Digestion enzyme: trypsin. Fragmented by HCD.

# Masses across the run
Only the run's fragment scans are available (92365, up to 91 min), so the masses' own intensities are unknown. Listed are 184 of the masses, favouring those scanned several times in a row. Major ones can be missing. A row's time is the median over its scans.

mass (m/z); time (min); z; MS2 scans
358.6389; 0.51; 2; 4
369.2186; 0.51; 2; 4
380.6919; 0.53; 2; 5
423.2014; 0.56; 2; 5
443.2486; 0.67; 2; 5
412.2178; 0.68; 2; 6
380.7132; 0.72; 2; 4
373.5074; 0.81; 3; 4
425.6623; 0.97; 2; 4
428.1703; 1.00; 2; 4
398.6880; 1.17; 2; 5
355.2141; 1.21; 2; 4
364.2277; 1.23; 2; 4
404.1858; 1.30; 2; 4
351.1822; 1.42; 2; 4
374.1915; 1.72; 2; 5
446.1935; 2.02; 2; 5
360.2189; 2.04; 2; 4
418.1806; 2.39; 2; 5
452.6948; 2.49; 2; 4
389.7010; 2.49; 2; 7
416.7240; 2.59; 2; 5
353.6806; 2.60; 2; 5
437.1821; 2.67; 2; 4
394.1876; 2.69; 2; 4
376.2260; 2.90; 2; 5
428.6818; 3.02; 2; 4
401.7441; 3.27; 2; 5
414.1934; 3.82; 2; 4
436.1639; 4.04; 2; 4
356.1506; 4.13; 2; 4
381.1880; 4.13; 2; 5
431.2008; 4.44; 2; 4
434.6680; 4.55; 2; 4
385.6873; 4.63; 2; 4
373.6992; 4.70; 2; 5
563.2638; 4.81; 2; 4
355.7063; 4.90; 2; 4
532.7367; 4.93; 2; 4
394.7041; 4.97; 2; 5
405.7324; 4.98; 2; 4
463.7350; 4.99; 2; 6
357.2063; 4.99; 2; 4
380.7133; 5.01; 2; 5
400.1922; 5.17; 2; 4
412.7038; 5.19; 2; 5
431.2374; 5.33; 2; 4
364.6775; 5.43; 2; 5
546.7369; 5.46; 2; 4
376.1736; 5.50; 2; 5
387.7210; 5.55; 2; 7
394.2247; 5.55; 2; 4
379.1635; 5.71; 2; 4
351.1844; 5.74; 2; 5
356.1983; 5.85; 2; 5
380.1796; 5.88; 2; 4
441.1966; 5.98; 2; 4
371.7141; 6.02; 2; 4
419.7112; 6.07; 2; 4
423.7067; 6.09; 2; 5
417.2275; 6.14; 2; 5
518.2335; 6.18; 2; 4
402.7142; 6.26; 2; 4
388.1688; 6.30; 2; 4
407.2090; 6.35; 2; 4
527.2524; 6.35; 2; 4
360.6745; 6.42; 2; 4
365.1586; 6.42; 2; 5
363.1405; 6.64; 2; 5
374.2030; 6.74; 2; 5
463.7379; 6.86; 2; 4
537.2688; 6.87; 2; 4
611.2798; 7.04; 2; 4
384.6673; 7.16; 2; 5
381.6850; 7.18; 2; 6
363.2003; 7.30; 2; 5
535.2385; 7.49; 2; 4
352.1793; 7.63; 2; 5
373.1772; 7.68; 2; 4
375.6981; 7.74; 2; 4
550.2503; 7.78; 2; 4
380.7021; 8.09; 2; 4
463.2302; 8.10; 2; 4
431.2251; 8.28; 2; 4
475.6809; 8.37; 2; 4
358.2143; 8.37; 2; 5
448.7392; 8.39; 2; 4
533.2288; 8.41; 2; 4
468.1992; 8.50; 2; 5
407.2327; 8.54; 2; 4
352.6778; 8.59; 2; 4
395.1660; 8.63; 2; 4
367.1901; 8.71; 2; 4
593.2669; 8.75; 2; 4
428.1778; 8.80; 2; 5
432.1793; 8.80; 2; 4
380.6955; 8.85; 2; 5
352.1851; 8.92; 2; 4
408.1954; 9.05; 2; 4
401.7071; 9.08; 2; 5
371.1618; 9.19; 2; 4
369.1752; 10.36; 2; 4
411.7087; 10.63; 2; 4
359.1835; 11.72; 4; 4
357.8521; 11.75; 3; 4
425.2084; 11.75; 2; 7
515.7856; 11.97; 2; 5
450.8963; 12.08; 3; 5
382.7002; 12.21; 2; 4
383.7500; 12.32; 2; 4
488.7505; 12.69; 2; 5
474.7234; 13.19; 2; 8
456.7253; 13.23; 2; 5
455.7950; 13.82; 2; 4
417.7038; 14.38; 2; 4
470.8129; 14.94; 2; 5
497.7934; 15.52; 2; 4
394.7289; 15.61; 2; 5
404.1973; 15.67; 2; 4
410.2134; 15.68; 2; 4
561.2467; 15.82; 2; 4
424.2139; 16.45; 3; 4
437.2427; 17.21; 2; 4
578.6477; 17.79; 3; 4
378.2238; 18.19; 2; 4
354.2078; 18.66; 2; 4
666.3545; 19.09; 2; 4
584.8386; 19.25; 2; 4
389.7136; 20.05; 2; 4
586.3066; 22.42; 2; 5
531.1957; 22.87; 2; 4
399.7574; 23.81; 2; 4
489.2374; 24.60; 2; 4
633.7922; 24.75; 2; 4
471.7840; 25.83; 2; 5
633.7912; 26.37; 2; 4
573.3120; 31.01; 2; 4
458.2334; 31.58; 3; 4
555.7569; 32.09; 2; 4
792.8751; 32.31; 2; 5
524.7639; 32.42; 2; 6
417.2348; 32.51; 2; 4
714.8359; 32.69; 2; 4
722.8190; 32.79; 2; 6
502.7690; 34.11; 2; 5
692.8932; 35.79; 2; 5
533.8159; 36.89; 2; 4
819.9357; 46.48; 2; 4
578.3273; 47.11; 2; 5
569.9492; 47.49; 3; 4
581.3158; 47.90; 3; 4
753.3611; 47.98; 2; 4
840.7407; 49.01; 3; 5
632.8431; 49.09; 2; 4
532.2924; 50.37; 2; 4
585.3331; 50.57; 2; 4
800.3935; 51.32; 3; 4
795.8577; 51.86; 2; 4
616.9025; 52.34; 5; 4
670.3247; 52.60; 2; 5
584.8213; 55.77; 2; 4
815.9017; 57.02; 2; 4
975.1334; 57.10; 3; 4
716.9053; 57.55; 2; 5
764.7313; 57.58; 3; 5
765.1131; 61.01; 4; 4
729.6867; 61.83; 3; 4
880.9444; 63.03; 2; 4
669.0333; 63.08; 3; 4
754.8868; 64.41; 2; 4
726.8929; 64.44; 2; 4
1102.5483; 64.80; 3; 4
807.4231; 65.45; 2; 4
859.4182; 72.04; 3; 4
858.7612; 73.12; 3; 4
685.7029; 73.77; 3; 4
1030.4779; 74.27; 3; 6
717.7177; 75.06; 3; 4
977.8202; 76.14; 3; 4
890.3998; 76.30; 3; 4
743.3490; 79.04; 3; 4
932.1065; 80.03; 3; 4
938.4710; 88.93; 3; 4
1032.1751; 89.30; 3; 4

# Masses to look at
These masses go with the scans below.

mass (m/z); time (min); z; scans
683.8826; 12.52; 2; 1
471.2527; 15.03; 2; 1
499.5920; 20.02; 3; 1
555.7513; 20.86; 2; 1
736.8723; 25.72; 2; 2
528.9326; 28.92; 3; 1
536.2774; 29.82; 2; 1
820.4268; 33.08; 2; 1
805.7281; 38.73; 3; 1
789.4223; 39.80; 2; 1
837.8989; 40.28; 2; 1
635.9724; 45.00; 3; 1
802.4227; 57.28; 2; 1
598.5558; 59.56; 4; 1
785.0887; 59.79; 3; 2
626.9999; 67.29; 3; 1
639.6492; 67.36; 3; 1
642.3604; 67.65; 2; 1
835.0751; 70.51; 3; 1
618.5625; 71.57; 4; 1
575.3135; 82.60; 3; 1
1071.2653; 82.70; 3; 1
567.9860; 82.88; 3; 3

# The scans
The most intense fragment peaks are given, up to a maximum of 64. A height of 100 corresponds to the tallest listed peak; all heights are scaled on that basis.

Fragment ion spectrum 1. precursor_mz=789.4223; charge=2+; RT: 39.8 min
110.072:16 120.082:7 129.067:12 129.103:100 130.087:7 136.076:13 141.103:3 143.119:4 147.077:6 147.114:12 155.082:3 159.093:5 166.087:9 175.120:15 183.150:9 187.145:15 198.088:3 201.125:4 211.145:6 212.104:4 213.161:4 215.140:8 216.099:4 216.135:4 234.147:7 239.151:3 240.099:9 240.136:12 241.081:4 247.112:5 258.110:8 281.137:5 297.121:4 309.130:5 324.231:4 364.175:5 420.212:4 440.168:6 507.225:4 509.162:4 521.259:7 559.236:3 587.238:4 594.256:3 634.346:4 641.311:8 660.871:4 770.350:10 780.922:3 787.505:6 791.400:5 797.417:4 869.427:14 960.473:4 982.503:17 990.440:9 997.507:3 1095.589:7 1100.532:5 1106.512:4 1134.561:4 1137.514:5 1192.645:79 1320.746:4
Best match: EQKPILVEAMTYR - 99%
What each peak is:
- 175.120: y1
- 641.311: y5
- 770.350: y6
- 869.427: y7
- 982.503: y8
- 1095.589: y9
- 1192.645: y10
- 1320.746: y11
- 660.871: y11(2+)
- 258.110: b2
- 240.099: b2-18
- 241.081: b2-17
- 780.922: p-17(2+)
- 324.231: int PIL
- 136.076: immonium Y

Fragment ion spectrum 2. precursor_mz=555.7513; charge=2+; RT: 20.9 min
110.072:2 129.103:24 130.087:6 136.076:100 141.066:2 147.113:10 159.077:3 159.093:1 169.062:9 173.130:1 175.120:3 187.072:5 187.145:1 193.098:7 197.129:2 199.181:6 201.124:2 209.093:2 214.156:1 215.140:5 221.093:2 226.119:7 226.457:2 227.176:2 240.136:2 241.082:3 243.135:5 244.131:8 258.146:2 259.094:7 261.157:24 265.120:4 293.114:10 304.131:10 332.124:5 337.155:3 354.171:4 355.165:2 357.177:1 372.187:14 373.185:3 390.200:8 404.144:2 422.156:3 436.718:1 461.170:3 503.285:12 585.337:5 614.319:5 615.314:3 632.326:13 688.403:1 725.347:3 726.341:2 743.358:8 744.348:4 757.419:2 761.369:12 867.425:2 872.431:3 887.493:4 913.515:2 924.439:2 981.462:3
Best match: EGYEELENK - 99%
What each peak is:
- 147.113: y1
- 261.157: y2
- 390.200: y3
- 503.285: y4
- 632.326: y5
- 761.369: y6
- 924.439: y7
- 981.462: y8
- 187.072: b2
- 129.103: y1-18
- 130.087: y1-17
- 244.131: y2-17
- 372.187: y3-18
- 614.319: y5-18
- 743.358: y6-18
- 744.348: y6-17
- 169.062: b2-18
- 332.124: b3-18
- 461.170: b4-18
- 159.077: a2
- 193.098: int GY-28
- 215.140: int EL-28
- 221.093: int GY
- 241.082: int EE-18
- 243.135: int EL
- 259.094: int EE
- 265.120: int YE-28
- 293.114: int YE
- 357.177: int LEN
- 404.144: int YEE-18
- 422.156: int YEE
- 136.076: immonium Y

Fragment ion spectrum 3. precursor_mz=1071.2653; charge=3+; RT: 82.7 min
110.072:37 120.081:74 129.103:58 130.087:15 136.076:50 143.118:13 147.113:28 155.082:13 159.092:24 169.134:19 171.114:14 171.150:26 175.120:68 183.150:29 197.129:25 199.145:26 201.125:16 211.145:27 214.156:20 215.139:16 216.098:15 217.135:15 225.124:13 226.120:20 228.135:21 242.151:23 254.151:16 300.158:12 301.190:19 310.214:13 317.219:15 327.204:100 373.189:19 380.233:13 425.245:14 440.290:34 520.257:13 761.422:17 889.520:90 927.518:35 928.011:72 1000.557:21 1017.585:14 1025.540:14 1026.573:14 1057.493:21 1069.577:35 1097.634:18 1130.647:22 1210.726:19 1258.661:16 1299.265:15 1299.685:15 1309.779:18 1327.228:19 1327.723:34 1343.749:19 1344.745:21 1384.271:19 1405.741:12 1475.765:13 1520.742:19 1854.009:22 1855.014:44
Best match: KILLESGLGDAIVGGGIEDELLQPQFSIGLK via the M+2 peak - 90%
What each peak is:
- 147.113: y1
- 317.219: y3
- 889.520: y8
- 1017.585: y9
- 1130.647: y10
- 1000.557: y19(2+)
- 1026.573: b10
- 1097.634: b11
- 1210.726: b12
- 1309.779: b13
- 1475.765: b29(2+)
- 129.103: y1-18
- 130.087: y1-17
- 169.134: b3-18(2+)
- 228.135: int GLG
- 300.158: int DAI
- 327.204: int IVGG
- 373.189: int PQF
- 120.081: immonium F

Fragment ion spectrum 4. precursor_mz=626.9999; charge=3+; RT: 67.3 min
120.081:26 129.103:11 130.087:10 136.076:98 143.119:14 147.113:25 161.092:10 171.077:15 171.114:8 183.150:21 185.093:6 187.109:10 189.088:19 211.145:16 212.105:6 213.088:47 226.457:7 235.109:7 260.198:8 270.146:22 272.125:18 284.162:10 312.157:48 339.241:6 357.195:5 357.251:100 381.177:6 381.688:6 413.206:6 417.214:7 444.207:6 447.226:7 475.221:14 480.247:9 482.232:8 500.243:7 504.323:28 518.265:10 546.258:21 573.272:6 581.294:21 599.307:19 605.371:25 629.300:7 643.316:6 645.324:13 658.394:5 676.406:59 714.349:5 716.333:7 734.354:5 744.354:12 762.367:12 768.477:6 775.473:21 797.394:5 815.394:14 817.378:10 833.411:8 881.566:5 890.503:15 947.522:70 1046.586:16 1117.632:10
Best match: TSVPDVYAVGDVATFPLK - 99%
What each peak is:
- 147.113: y1
- 260.198: y2
- 357.251: y3
- 504.323: y4
- 605.371: y5
- 676.406: y6
- 775.473: y7
- 890.503: y8
- 947.522: y9
- 1046.586: y10
- 1117.632: y11
- 189.088: b2
- 500.243: b5
- 599.307: b6
- 762.367: b7
- 833.411: b8
- 129.103: y1-18
- 130.087: y1-17
- 339.241: y3-18
- 658.394: y6-18
- 171.077: b2-18
- 270.146: b3-18
- 482.232: b5-18
- 581.294: b6-18
- 744.354: b7-18
- 815.394: b8-18
- 161.092: a2
- 143.119: int AV-28
- 171.114: int AV
- 183.150: int PL-28
- 185.093: int PD-28
- 187.109: int SV
- 211.145: int PL
- 213.088: int PD
- 235.109: int YA
- 272.125: int VGD
- 284.162: int SVP
- 312.157: int VPD
- 417.214: int ATFP
- 475.221: int PDVY
- 546.258: int PDVYA
- 645.324: int PDVYAV
- 120.081: immonium F
- 136.076: immonium Y

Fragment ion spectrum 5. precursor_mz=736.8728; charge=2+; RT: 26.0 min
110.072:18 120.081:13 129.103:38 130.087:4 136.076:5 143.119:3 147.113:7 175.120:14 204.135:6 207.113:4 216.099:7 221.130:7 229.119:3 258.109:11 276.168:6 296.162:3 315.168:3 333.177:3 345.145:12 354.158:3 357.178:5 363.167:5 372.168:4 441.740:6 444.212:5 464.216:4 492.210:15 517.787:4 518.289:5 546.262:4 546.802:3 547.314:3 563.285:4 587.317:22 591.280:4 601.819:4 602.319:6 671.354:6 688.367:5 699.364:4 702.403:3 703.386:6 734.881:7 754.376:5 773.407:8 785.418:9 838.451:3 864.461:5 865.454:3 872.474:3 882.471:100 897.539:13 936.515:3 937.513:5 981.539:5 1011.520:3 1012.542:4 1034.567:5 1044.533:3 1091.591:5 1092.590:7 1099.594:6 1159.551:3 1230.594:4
Best match: FSQEVPPTPGQSAK - 99%
What each peak is:
- 147.113: y1
- 587.317: y6
- 688.367: y7
- 785.418: y8
- 882.471: y9
- 441.740: y9(2+)
- 981.539: y10
- 363.167: b3
- 492.210: b4
- 591.280: b5
- 129.103: y1-18
- 130.087: y1-17
- 864.461: y9-18
- 207.113: a2
- 464.216: a4
- 563.285: a5
- 216.099: int SQ
- 229.119: int EV
- 258.109: int QE
- 296.162: int PPT
- 357.178: int QEV
- 444.212: int SQEV
- 120.081: immonium F

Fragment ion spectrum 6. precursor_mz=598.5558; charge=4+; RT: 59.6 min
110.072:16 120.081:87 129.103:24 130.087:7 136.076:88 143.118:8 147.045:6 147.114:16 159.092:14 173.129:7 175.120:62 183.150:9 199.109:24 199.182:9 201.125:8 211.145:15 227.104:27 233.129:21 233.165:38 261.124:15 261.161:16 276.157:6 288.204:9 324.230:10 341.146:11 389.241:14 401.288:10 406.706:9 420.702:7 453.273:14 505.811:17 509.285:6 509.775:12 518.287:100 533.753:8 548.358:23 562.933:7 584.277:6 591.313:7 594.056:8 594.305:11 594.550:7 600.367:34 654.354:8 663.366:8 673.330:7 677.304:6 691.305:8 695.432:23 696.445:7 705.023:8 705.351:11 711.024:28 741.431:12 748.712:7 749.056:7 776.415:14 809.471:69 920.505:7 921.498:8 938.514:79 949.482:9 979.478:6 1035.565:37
Best match: FILIGSGNPEEGELRPQLLDR + a calcium ion in place of two protons (+37.947 Da) (site open) - 40%
What each peak is:
- 175.120: y1
- 741.431: y6
- 505.811: y8(2+)
- 663.366: y11(2+)
- 673.330: y18(3+)
- 711.024: y19(3+)
- 748.712: y20(3+)
- 261.161: b2
- 654.354: y11-18(2+)
- 233.165: a2
- 594.056: p-18(4+)
- 594.305: p-17(4+)
- 120.081: immonium F
- 594.550: p-17(4+) M+1

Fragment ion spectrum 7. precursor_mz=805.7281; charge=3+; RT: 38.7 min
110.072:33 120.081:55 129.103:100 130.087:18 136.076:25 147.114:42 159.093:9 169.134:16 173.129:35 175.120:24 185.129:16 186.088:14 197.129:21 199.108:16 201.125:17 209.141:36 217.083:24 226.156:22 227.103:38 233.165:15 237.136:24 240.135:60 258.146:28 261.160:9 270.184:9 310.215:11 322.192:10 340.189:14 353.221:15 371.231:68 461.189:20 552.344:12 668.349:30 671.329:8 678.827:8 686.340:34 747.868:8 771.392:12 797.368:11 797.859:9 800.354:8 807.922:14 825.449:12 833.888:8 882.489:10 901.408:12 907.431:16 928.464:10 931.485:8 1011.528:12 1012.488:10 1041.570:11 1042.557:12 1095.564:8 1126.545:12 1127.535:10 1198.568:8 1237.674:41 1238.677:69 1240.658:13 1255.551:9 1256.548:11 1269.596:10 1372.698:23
Best match: FLNAGVFGN[+0.9840]GTETSHTLPHSATR - 80%
What each peak is:
- 175.120: y1
- 668.349: y6
- 882.489: y8
- 747.868: y14(2+)
- 833.888: y16(2+)
- 907.431: y17(2+)
- 261.160: b2
- 1012.488: y20-17(2+)
- 233.165: a2
- 110.072: immonium H
- 120.081: immonium F

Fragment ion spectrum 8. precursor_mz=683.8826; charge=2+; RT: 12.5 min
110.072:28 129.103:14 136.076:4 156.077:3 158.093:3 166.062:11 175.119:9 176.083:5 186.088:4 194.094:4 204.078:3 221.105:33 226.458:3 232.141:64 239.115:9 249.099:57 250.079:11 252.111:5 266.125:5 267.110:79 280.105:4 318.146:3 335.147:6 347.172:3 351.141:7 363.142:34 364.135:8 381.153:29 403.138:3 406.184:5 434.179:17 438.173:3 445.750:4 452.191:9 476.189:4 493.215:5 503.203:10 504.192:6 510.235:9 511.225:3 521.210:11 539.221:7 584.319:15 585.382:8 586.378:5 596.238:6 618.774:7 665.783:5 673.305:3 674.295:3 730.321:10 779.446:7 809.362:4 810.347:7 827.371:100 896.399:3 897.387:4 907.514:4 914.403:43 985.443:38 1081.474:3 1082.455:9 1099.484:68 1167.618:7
Best match: AKPYQGHPTIVR - 40%
What each peak is:
- 175.119: y1
- 585.382: y5
- 779.446: y7
- 907.514: y8
- 1167.618: y10
- 584.319: y10(2+)
- 158.093: y1-17
- 445.750: y8-17(2+)
- 110.072: immonium H
- 136.076: immonium Y
Likely also present: EHNASPGYYDGR/2 at m/z 683.30, with y2 232.141, b2 267.110, b3 381.153, b4 452.191, y4 510.235, b5 539.221, y6 730.321, y7 827.371, y8 914.403, y9 985.443, y10 1099.484

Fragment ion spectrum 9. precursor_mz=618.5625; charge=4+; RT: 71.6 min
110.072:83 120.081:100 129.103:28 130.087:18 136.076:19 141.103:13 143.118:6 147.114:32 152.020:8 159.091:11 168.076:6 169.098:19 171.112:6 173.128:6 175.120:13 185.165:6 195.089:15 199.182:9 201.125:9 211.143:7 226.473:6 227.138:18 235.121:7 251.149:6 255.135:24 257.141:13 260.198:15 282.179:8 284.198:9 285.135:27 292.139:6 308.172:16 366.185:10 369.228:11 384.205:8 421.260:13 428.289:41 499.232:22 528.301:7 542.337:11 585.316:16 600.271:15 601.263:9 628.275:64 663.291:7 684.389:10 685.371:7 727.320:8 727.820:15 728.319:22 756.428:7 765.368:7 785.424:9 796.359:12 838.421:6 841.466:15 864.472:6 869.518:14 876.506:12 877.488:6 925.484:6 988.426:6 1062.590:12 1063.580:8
Best match: HFVDEPAFTDLHWGMFIPAIK - 99%
What each peak is:
- 147.114: y1
- 260.198: y2
- 428.289: y4
- 876.506: y8
- 1062.590: y9
- 285.135: b2
- 384.205: b3
- 499.232: b4
- 628.275: b5
- 796.359: b7
- 129.103: y1-18
- 130.087: y1-17
- 257.141: a2
- 141.103: int PA-28
- 169.098: int PA
- 211.143: int IP
- 110.072: immonium H
- 120.081: immonium F
- 159.091: immonium W

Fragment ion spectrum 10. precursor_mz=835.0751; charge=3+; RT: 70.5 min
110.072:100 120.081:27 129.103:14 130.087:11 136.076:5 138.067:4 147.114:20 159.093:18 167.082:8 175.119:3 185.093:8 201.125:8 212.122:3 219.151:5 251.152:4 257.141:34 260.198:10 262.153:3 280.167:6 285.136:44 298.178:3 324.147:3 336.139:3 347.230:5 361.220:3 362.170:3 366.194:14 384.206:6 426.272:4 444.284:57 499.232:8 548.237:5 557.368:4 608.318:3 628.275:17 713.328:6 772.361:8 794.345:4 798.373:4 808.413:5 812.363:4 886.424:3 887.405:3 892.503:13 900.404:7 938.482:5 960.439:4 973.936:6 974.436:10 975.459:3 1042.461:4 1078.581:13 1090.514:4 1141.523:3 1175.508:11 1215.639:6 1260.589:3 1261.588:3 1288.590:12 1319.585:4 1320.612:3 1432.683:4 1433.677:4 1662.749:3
Relative to scan 9, this peptide measures about 31.98 Da heavier. The peaks in common include scan 9's b2, b3, b4, b5, y1 and y2.
Best match: HFVDEP[+15.9949]AFTDLHWGMFIP[+15.9949]AIK - 75%
What each peak is:
- 147.114: y1
- 260.198: y2
- 444.284: y4
- 557.368: y5
- 892.503: y8
- 1078.581: y9
- 1215.639: y10
- 608.318: y10(2+)
- 938.482: y16(2+)
- 285.136: b2
- 384.206: b3
- 499.232: b4
- 628.275: b5
- 812.363: b7
- 1175.508: b10
- 1288.590: b11
- 713.328: b12(2+)
- 900.404: b15(2+)
- 973.936: b16(2+)
- 129.103: y1-18
- 130.087: y1-17
- 426.272: y4-18
- 366.194: b3-18
- 794.345: b7-18
- 1042.461: b9-18
- 257.141: a2
- 1260.589: a11
- 185.093: int P[+15.9949]A
- 251.152: int LH
- 298.178: int IP[+15.9949]A
- 324.147: int HW
- 336.139: int GMF
- 362.170: int FVD
- 548.237: int P[+15.9949]AFTD
- 110.072: immonium H
- 120.081: immonium F
- 159.093: immonium W
- 974.436: b16(2+) M+1
- 1261.588: a11 M+1

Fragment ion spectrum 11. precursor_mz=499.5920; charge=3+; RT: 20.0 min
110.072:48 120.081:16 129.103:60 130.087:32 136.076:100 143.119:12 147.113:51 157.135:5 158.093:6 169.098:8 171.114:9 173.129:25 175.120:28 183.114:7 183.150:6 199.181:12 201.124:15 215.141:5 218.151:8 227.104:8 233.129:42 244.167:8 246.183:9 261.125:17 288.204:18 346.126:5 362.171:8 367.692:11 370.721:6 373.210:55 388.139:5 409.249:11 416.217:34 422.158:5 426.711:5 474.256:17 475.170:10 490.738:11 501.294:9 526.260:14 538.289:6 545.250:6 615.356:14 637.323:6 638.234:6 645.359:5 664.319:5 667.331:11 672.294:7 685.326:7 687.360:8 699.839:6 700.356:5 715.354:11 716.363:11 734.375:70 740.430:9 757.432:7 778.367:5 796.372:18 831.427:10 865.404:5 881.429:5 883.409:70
Best match: RWSDGLHQAVEAK - 99%
What each peak is:
- 147.113: y1
- 218.151: y2
- 645.359: y6
- 545.250: b4
- 715.354: b6
- 426.711: b7(2+)
- 490.738: b8(2+)
- 526.260: b9(2+)
- 129.103: y1-18
- 130.087: y1-17
- 201.124: y2-17
- 687.360: a6
- 110.072: immonium H

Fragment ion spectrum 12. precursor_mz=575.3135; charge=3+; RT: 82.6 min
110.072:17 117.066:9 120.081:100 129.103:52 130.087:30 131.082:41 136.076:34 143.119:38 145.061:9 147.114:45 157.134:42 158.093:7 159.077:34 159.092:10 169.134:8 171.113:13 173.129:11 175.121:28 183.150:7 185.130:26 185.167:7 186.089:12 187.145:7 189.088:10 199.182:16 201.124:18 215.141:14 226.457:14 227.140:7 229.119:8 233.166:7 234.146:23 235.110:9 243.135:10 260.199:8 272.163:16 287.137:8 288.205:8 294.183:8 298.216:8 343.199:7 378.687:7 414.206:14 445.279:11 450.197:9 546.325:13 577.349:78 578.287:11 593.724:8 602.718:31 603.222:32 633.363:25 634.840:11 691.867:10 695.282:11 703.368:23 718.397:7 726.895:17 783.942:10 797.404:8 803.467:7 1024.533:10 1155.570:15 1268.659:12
Best match: SALAILMNLGLIEESK with a sodium ion in place of a proton (+21.982 Da) (unlocalised) - 90%
What each peak is:
- 147.114: y1
- 234.146: y2
- 797.404: y7
- 1024.533: y9
- 1155.570: y10
- 578.287: y10(2+)
- 1268.659: y11
- 634.840: y11(2+)
- 726.895: y13(2+)
- 159.077: b2
- 272.163: b3
- 343.199: b4
- 129.103: y1-18
- 130.087: y1-17
- 131.082: a2
- 298.216: int LAI

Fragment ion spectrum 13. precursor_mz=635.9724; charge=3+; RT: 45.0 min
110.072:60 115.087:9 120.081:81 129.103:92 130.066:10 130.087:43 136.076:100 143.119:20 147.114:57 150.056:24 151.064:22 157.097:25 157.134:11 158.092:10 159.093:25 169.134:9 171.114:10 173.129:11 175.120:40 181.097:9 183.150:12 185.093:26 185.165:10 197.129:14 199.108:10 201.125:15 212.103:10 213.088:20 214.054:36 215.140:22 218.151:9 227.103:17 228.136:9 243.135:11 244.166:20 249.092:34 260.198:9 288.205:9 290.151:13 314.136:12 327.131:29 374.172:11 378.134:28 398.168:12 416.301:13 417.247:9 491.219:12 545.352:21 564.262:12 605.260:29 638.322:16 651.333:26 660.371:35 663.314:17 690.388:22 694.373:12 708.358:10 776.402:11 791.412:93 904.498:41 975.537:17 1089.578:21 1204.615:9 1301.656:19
Best match: TM[+15.9949]EINPDNGIMEELRK - 98%
What each peak is:
- 147.114: y1
- 416.301: y3
- 975.537: y8
- 1089.578: y9
- 1204.615: y10
- 1301.656: y11
- 651.333: y11(2+)
- 708.358: y12(2+)
- 249.092: b2
- 378.134: b3
- 491.219: b4
- 605.260: b5
- 129.103: y1-18
- 130.087: y1-17
- 185.093: b2-64
- 314.136: b3-64
- 638.322: b6-64
- 327.131: int NPD

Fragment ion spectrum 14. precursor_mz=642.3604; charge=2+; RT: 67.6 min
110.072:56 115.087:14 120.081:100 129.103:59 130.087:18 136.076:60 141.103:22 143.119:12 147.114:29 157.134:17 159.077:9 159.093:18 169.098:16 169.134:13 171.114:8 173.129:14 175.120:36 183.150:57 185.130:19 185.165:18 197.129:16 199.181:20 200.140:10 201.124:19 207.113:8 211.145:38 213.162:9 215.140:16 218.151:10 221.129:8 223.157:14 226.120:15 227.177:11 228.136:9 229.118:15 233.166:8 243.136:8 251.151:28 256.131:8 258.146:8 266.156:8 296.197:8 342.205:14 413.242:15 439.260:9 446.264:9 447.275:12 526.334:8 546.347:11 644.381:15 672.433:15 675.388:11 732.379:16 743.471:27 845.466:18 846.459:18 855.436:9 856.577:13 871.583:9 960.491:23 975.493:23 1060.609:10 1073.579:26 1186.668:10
Best match: PLLDLSGWNLR - 99%
What each peak is:
- 175.120: y1
- 732.379: y6
- 845.466: y7
- 960.491: y8
- 1073.579: y9
- 1186.668: y10
- 211.145: b2
- 439.260: b4
- 183.150: a2
- 258.146: int LSG
- 342.205: int LLD
- 159.093: immonium W

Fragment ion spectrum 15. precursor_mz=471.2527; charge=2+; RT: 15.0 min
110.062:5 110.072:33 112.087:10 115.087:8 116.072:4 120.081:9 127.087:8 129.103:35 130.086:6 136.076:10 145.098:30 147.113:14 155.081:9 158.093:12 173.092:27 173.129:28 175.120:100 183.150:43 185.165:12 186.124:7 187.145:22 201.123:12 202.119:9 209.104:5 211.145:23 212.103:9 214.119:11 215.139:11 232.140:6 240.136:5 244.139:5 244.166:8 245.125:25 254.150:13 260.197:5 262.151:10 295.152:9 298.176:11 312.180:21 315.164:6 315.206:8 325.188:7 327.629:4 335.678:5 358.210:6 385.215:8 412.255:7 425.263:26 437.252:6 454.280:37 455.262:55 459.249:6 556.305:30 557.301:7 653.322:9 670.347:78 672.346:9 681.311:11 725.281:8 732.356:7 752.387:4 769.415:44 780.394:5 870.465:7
Best match: ATVNMLHR - 99%
What each peak is:
- 175.120: y1
- 312.180: y2
- 425.263: y3
- 556.305: y4
- 670.347: y5
- 335.678: y5(2+)
- 769.415: y6
- 385.215: y6(2+)
- 870.465: y7
- 173.092: b2
- 158.093: y1-17
- 295.152: y2-17
- 653.322: y5-17
- 752.387: y6-17
- 155.081: b2-18
- 254.150: b3-18
- 145.098: a2
- 244.166: a3
- 173.129: int TV-28
- 186.124: int VN-28
- 201.123: int TV
- 214.119: int VN
- 110.072: immonium H
- 112.087: immonium R-17

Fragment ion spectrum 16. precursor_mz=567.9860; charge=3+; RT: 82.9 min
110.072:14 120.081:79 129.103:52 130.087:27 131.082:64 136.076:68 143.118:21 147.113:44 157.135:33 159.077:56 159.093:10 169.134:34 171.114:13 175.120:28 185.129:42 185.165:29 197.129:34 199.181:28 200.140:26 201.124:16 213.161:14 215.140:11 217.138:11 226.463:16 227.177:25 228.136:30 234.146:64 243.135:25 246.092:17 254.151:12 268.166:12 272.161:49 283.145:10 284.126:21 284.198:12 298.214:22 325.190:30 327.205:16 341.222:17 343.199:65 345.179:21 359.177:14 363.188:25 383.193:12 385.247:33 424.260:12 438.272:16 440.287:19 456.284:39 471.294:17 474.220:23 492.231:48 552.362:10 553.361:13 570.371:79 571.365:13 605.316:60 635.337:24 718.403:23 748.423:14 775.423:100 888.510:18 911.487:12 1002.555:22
Compared with scan 12, this peptide measures about 21.98 Da lighter. The peaks in common include that scan's b2, b3, b4, y1 and y2. Shifted by that mass: scan 12's y7 to 775.423, y9 to 1002.555.
Best match: SALAILMNLGLIEESK - 99%
What each peak is:
- 147.113: y1
- 234.146: y2
- 363.188: y3
- 492.231: y4
- 605.316: y5
- 718.403: y6
- 775.423: y7
- 888.510: y8
- 1002.555: y9
- 159.077: b2
- 272.161: b3
- 343.199: b4
- 456.284: b5
- 129.103: y1-18
- 130.087: y1-17
- 345.179: y3-18
- 474.220: y4-18
- 254.151: b3-18
- 325.190: b4-18
- 438.272: b5-18
- 131.082: a2
- 143.118: int LG-28
- 157.135: int AL-28
- 171.114: int LG
- 185.129: int AL
- 199.181: int IL-28
- 200.140: int NL-28
- 215.140: int IE-28
- 227.177: int IL
- 228.136: int NL
- 243.135: int IE
- 246.092: int MN
- 284.198: int LGL
- 298.214: int LAI
- 359.177: int LMN

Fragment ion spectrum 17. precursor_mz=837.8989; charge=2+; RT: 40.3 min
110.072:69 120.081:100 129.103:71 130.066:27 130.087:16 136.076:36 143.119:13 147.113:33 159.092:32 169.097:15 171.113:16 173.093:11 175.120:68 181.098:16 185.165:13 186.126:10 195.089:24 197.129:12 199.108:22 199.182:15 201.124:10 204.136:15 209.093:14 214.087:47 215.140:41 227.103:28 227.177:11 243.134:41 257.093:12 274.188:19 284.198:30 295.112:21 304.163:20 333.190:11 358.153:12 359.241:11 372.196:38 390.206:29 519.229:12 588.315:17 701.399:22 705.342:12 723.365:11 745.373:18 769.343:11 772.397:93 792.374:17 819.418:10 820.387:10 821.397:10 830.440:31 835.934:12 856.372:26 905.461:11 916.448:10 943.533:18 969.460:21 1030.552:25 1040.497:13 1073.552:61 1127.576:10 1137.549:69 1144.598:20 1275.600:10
Best match: EAGGSENSLEINDLAR - 90%
What each peak is:
- 175.120: y1
- 359.241: y3
- 588.315: y5
- 701.399: y6
- 830.440: y7
- 943.533: y8
- 1030.552: y9
- 1144.598: y10
- 1127.576: y10-17
- 173.093: a2
Likely also present: EIFM[+15.9949]PALSSTM[+15.9949]TEGK/2 at m/z 837.39, with y1 147.113, y2 204.136, b2 243.134, b3 390.206, y7 769.343, y8 856.372, y9 969.460, y10 1040.497, y11 1137.549

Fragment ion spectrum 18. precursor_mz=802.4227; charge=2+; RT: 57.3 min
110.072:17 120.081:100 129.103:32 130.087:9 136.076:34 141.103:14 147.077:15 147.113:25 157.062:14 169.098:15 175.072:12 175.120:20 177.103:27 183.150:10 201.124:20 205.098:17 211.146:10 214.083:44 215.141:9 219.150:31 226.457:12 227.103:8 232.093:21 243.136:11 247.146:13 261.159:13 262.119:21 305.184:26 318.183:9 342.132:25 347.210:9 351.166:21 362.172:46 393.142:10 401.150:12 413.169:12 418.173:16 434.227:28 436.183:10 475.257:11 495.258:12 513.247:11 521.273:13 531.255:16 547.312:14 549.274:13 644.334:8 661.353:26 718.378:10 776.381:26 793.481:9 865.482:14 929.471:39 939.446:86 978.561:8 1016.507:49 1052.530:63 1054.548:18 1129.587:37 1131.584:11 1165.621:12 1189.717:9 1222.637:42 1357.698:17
Best match: FVDILSPNETELAR - 99%
What each peak is:
- 175.120: y1
- 718.378: y6
- 929.471: y8
- 1016.507: y9
- 1129.587: y10
- 1357.698: y12
- 247.146: b2
- 362.172: b3
- 475.257: b4
- 219.150: a2
- 120.081: immonium F

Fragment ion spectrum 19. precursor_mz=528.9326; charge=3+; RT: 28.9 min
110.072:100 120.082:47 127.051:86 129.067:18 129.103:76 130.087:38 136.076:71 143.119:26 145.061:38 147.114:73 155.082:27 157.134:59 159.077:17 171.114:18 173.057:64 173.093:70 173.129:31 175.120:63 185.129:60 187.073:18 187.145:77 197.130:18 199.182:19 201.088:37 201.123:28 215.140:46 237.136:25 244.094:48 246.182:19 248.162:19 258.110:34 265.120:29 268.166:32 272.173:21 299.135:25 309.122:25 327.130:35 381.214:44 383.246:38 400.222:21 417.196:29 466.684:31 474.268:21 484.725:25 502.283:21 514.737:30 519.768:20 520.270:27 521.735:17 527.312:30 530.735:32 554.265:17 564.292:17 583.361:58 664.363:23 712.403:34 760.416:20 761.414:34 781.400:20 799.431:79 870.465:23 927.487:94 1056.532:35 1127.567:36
Best match: GDATLAEGASESLHVK - 99%
What each peak is:
- 147.114: y1
- 246.182: y2
- 383.246: y3
- 583.361: y5
- 712.403: y6
- 799.431: y7
- 400.222: y7(2+)
- 870.465: y8
- 927.487: y9
- 1056.532: y10
- 1127.567: y11
- 564.292: y11(2+)
- 173.057: b2
- 244.094: b3
- 129.103: y1-18
- 130.087: y1-17
- 519.768: y10-18(2+)
- 327.130: b4-18
- 145.061: a2
- 258.110: int AEG
- 110.072: immonium H

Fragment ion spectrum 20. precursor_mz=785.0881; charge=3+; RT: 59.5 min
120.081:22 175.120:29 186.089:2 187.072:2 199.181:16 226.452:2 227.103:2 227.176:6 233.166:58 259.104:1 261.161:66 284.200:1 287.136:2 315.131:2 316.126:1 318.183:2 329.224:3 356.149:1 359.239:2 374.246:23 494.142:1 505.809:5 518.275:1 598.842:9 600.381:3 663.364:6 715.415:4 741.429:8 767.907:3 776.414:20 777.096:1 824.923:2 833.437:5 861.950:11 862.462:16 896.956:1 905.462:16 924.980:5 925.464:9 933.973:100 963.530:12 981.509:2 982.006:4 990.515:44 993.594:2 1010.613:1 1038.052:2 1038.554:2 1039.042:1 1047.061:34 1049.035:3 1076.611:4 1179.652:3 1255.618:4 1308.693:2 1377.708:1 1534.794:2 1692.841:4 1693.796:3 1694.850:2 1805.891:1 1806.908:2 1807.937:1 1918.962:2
Best match: FILIGSGNPEEGELRPQLLDR - 99%
What each peak is:
- 175.120: y1
- 741.429: y6
- 1010.613: y8
- 505.809: y8(2+)
- 598.842: y10(2+)
- 663.364: y11(2+)
- 776.414: y13(2+)
- 833.437: y14(2+)
- 861.950: y15(2+)
- 905.462: y16(2+)
- 933.973: y17(2+)
- 990.515: y18(2+)
- 1047.061: y19(2+)
- 261.161: b2
- 374.246: b3
- 993.594: y8-17
- 1179.652: y10-17
- 1308.693: y11-17
- 1534.794: y13-17
- 767.907: y13-17(2+)
- 824.923: y14-17(2+)
- 896.956: y16-17(2+)
- 925.464: y17-17(2+)
- 981.509: y18-18(2+)
- 982.006: y18-17(2+)
- 1038.052: y19-18(2+)
- 233.166: a2
- 187.072: int EG
- 199.181: int IL-28
- 227.103: int PE
- 227.176: int IL
- 259.104: int SGN
- 284.200: int LIG
- 316.126: int GSGN
- 356.149: int PEE
- 120.081: immonium F
- 1038.554: y19-18(2+) M+1

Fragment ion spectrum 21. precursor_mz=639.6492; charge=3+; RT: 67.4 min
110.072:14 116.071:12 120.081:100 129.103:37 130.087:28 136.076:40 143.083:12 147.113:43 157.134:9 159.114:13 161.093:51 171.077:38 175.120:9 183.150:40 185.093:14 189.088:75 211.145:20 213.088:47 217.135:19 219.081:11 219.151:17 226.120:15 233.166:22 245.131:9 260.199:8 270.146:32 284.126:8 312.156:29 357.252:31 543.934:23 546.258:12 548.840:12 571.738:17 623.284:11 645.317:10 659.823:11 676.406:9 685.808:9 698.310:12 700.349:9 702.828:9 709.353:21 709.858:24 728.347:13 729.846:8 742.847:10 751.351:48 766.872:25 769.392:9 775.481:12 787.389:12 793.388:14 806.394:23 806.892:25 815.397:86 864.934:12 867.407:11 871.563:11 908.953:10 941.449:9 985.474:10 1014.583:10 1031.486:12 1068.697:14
Relative to scan 4, this peptide measures about 37.95 Da heavier. Recurring here: scan 4's b2, y1, y2, y3, y6 and y7. Moved by the same mass: that scan's y9 to 985.474.
Best match: TSVPDVYAVGDVATFPLK and a calcium ion in place of two protons (+37.947 Da), position not fixed by the fragments - 90%
What each peak is:
- 147.113: y1
- 260.199: y2
- 357.252: y3
- 676.406: y6
- 775.481: y7
- 985.474: y9
- 659.823: y12(2+)
- 709.353: y13(2+)
- 766.872: y14(2+)
- 815.397: y15(2+)
- 543.934: y15(3+)
- 864.934: y16(2+)
- 189.088: b2
- 129.103: y1-18
- 130.087: y1-17
- 700.349: y13-18(2+)
- 806.394: y15-18(2+)
- 806.892: y15-17(2+)
- 171.077: b2-18
- 270.146: b3-18
- 161.093: a2
- 183.150: int PL-28
- 185.093: int PD-28
- 211.145: int PL
- 213.088: int PD
- 217.135: int FP-28
- 245.131: int FP
- 312.156: int VPD
- 546.258: int PDVYA
- 120.081: immonium F
- 136.076: immonium Y
- 709.858: y13(2+) M+1

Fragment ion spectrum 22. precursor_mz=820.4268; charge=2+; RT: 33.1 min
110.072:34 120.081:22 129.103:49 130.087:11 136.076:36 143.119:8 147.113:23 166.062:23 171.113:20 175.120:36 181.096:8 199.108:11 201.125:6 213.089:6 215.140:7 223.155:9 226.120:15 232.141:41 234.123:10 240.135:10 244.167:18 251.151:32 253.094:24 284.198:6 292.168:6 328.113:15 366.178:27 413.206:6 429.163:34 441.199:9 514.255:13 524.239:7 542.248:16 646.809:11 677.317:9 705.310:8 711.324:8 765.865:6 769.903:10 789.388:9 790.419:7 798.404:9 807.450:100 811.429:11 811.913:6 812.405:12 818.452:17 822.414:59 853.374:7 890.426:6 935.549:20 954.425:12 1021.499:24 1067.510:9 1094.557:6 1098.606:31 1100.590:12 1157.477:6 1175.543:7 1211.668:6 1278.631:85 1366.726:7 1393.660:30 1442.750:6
Best match: TPDDIYKPHLLDGR - 99%
What each peak is:
- 175.120: y1
- 232.141: y2
- 807.450: y7
- 935.549: y8
- 1098.606: y9
- 769.903: y13(2+)
- 199.108: b2
- 429.163: b4
- 542.248: b5
- 705.310: b6
- 1067.510: b9
- 790.419: y7-17
- 181.096: b2-18
- 524.239: b5-18
- 171.113: a2
- 514.255: a5
- 677.317: a6
- 811.429: p-18(2+)
- 811.913: p-17(2+)
- 328.113: int PDD
- 441.199: int PDDI
- 110.072: immonium H
- 136.076: immonium Y

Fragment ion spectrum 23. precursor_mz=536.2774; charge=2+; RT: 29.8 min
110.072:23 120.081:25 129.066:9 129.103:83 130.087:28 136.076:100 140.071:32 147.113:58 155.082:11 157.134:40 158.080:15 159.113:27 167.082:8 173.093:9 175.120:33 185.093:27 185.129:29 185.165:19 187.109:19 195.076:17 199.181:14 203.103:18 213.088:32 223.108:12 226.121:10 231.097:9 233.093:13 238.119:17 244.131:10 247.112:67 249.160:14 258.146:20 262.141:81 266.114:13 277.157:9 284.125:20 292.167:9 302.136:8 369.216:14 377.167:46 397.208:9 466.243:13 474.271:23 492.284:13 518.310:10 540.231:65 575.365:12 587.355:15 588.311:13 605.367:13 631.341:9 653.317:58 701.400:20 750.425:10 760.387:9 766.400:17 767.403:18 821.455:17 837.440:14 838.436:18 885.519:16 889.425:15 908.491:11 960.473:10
Best match: YSAYLVAER - 95%
What each peak is:
- 175.120: y1
- 474.271: y4
- 587.355: y5
- 750.425: y6
- 821.455: y7
- 908.491: y8
- 233.093: b2-18
- 223.108: a2
- 136.076: immonium Y

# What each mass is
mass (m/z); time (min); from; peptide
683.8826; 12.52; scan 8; AKPYQGHPTIVR (only a guess)
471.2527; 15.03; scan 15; ATVNMLHR
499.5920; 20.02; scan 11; RWSDGLHQAVEAK
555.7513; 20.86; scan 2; EGYEELENK
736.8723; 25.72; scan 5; FSQEVPPTPGQSAK
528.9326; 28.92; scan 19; GDATLAEGASESLHVK
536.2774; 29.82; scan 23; YSAYLVAER
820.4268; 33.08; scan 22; TPDDIYKPHLLDGR
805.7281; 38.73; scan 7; FLNAGVFGN[+0.9840]GTETSHTLPHSATR (uncertain)
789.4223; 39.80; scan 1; EQKPILVEAMTYR
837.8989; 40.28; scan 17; EAGGSENSLEINDLAR
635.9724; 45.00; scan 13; TM[+15.9949]EINPDNGIMEELRK
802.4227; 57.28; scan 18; FVDILSPNETELAR
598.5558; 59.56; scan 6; FILIGSGNPEEGELRPQLLDR plus a calcium ion in place of two protons (+37.947 Da), site not determined (only a guess)
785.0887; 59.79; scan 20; FILIGSGNPEEGELRPQLLDR
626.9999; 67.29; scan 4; TSVPDVYAVGDVATFPLK
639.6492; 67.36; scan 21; TSVPDVYAVGDVATFPLK with a calcium ion in place of two protons (+37.947 Da); the site is not settled
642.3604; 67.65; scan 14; PLLDLSGWNLR
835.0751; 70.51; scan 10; HFVDEP[+15.9949]AFTDLHWGMFIP[+15.9949]AIK (uncertain)
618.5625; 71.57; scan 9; HFVDEPAFTDLHWGMFIPAIK
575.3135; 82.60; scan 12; SALAILMNLGLIEESK with a sodium ion in place of a proton (+21.982 Da); the site is not settled
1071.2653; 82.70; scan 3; KILLESGLGDAIVGGGIEDELLQPQFSIGLK via the M+2 peak
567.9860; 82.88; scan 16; SALAILMNLGLIEESK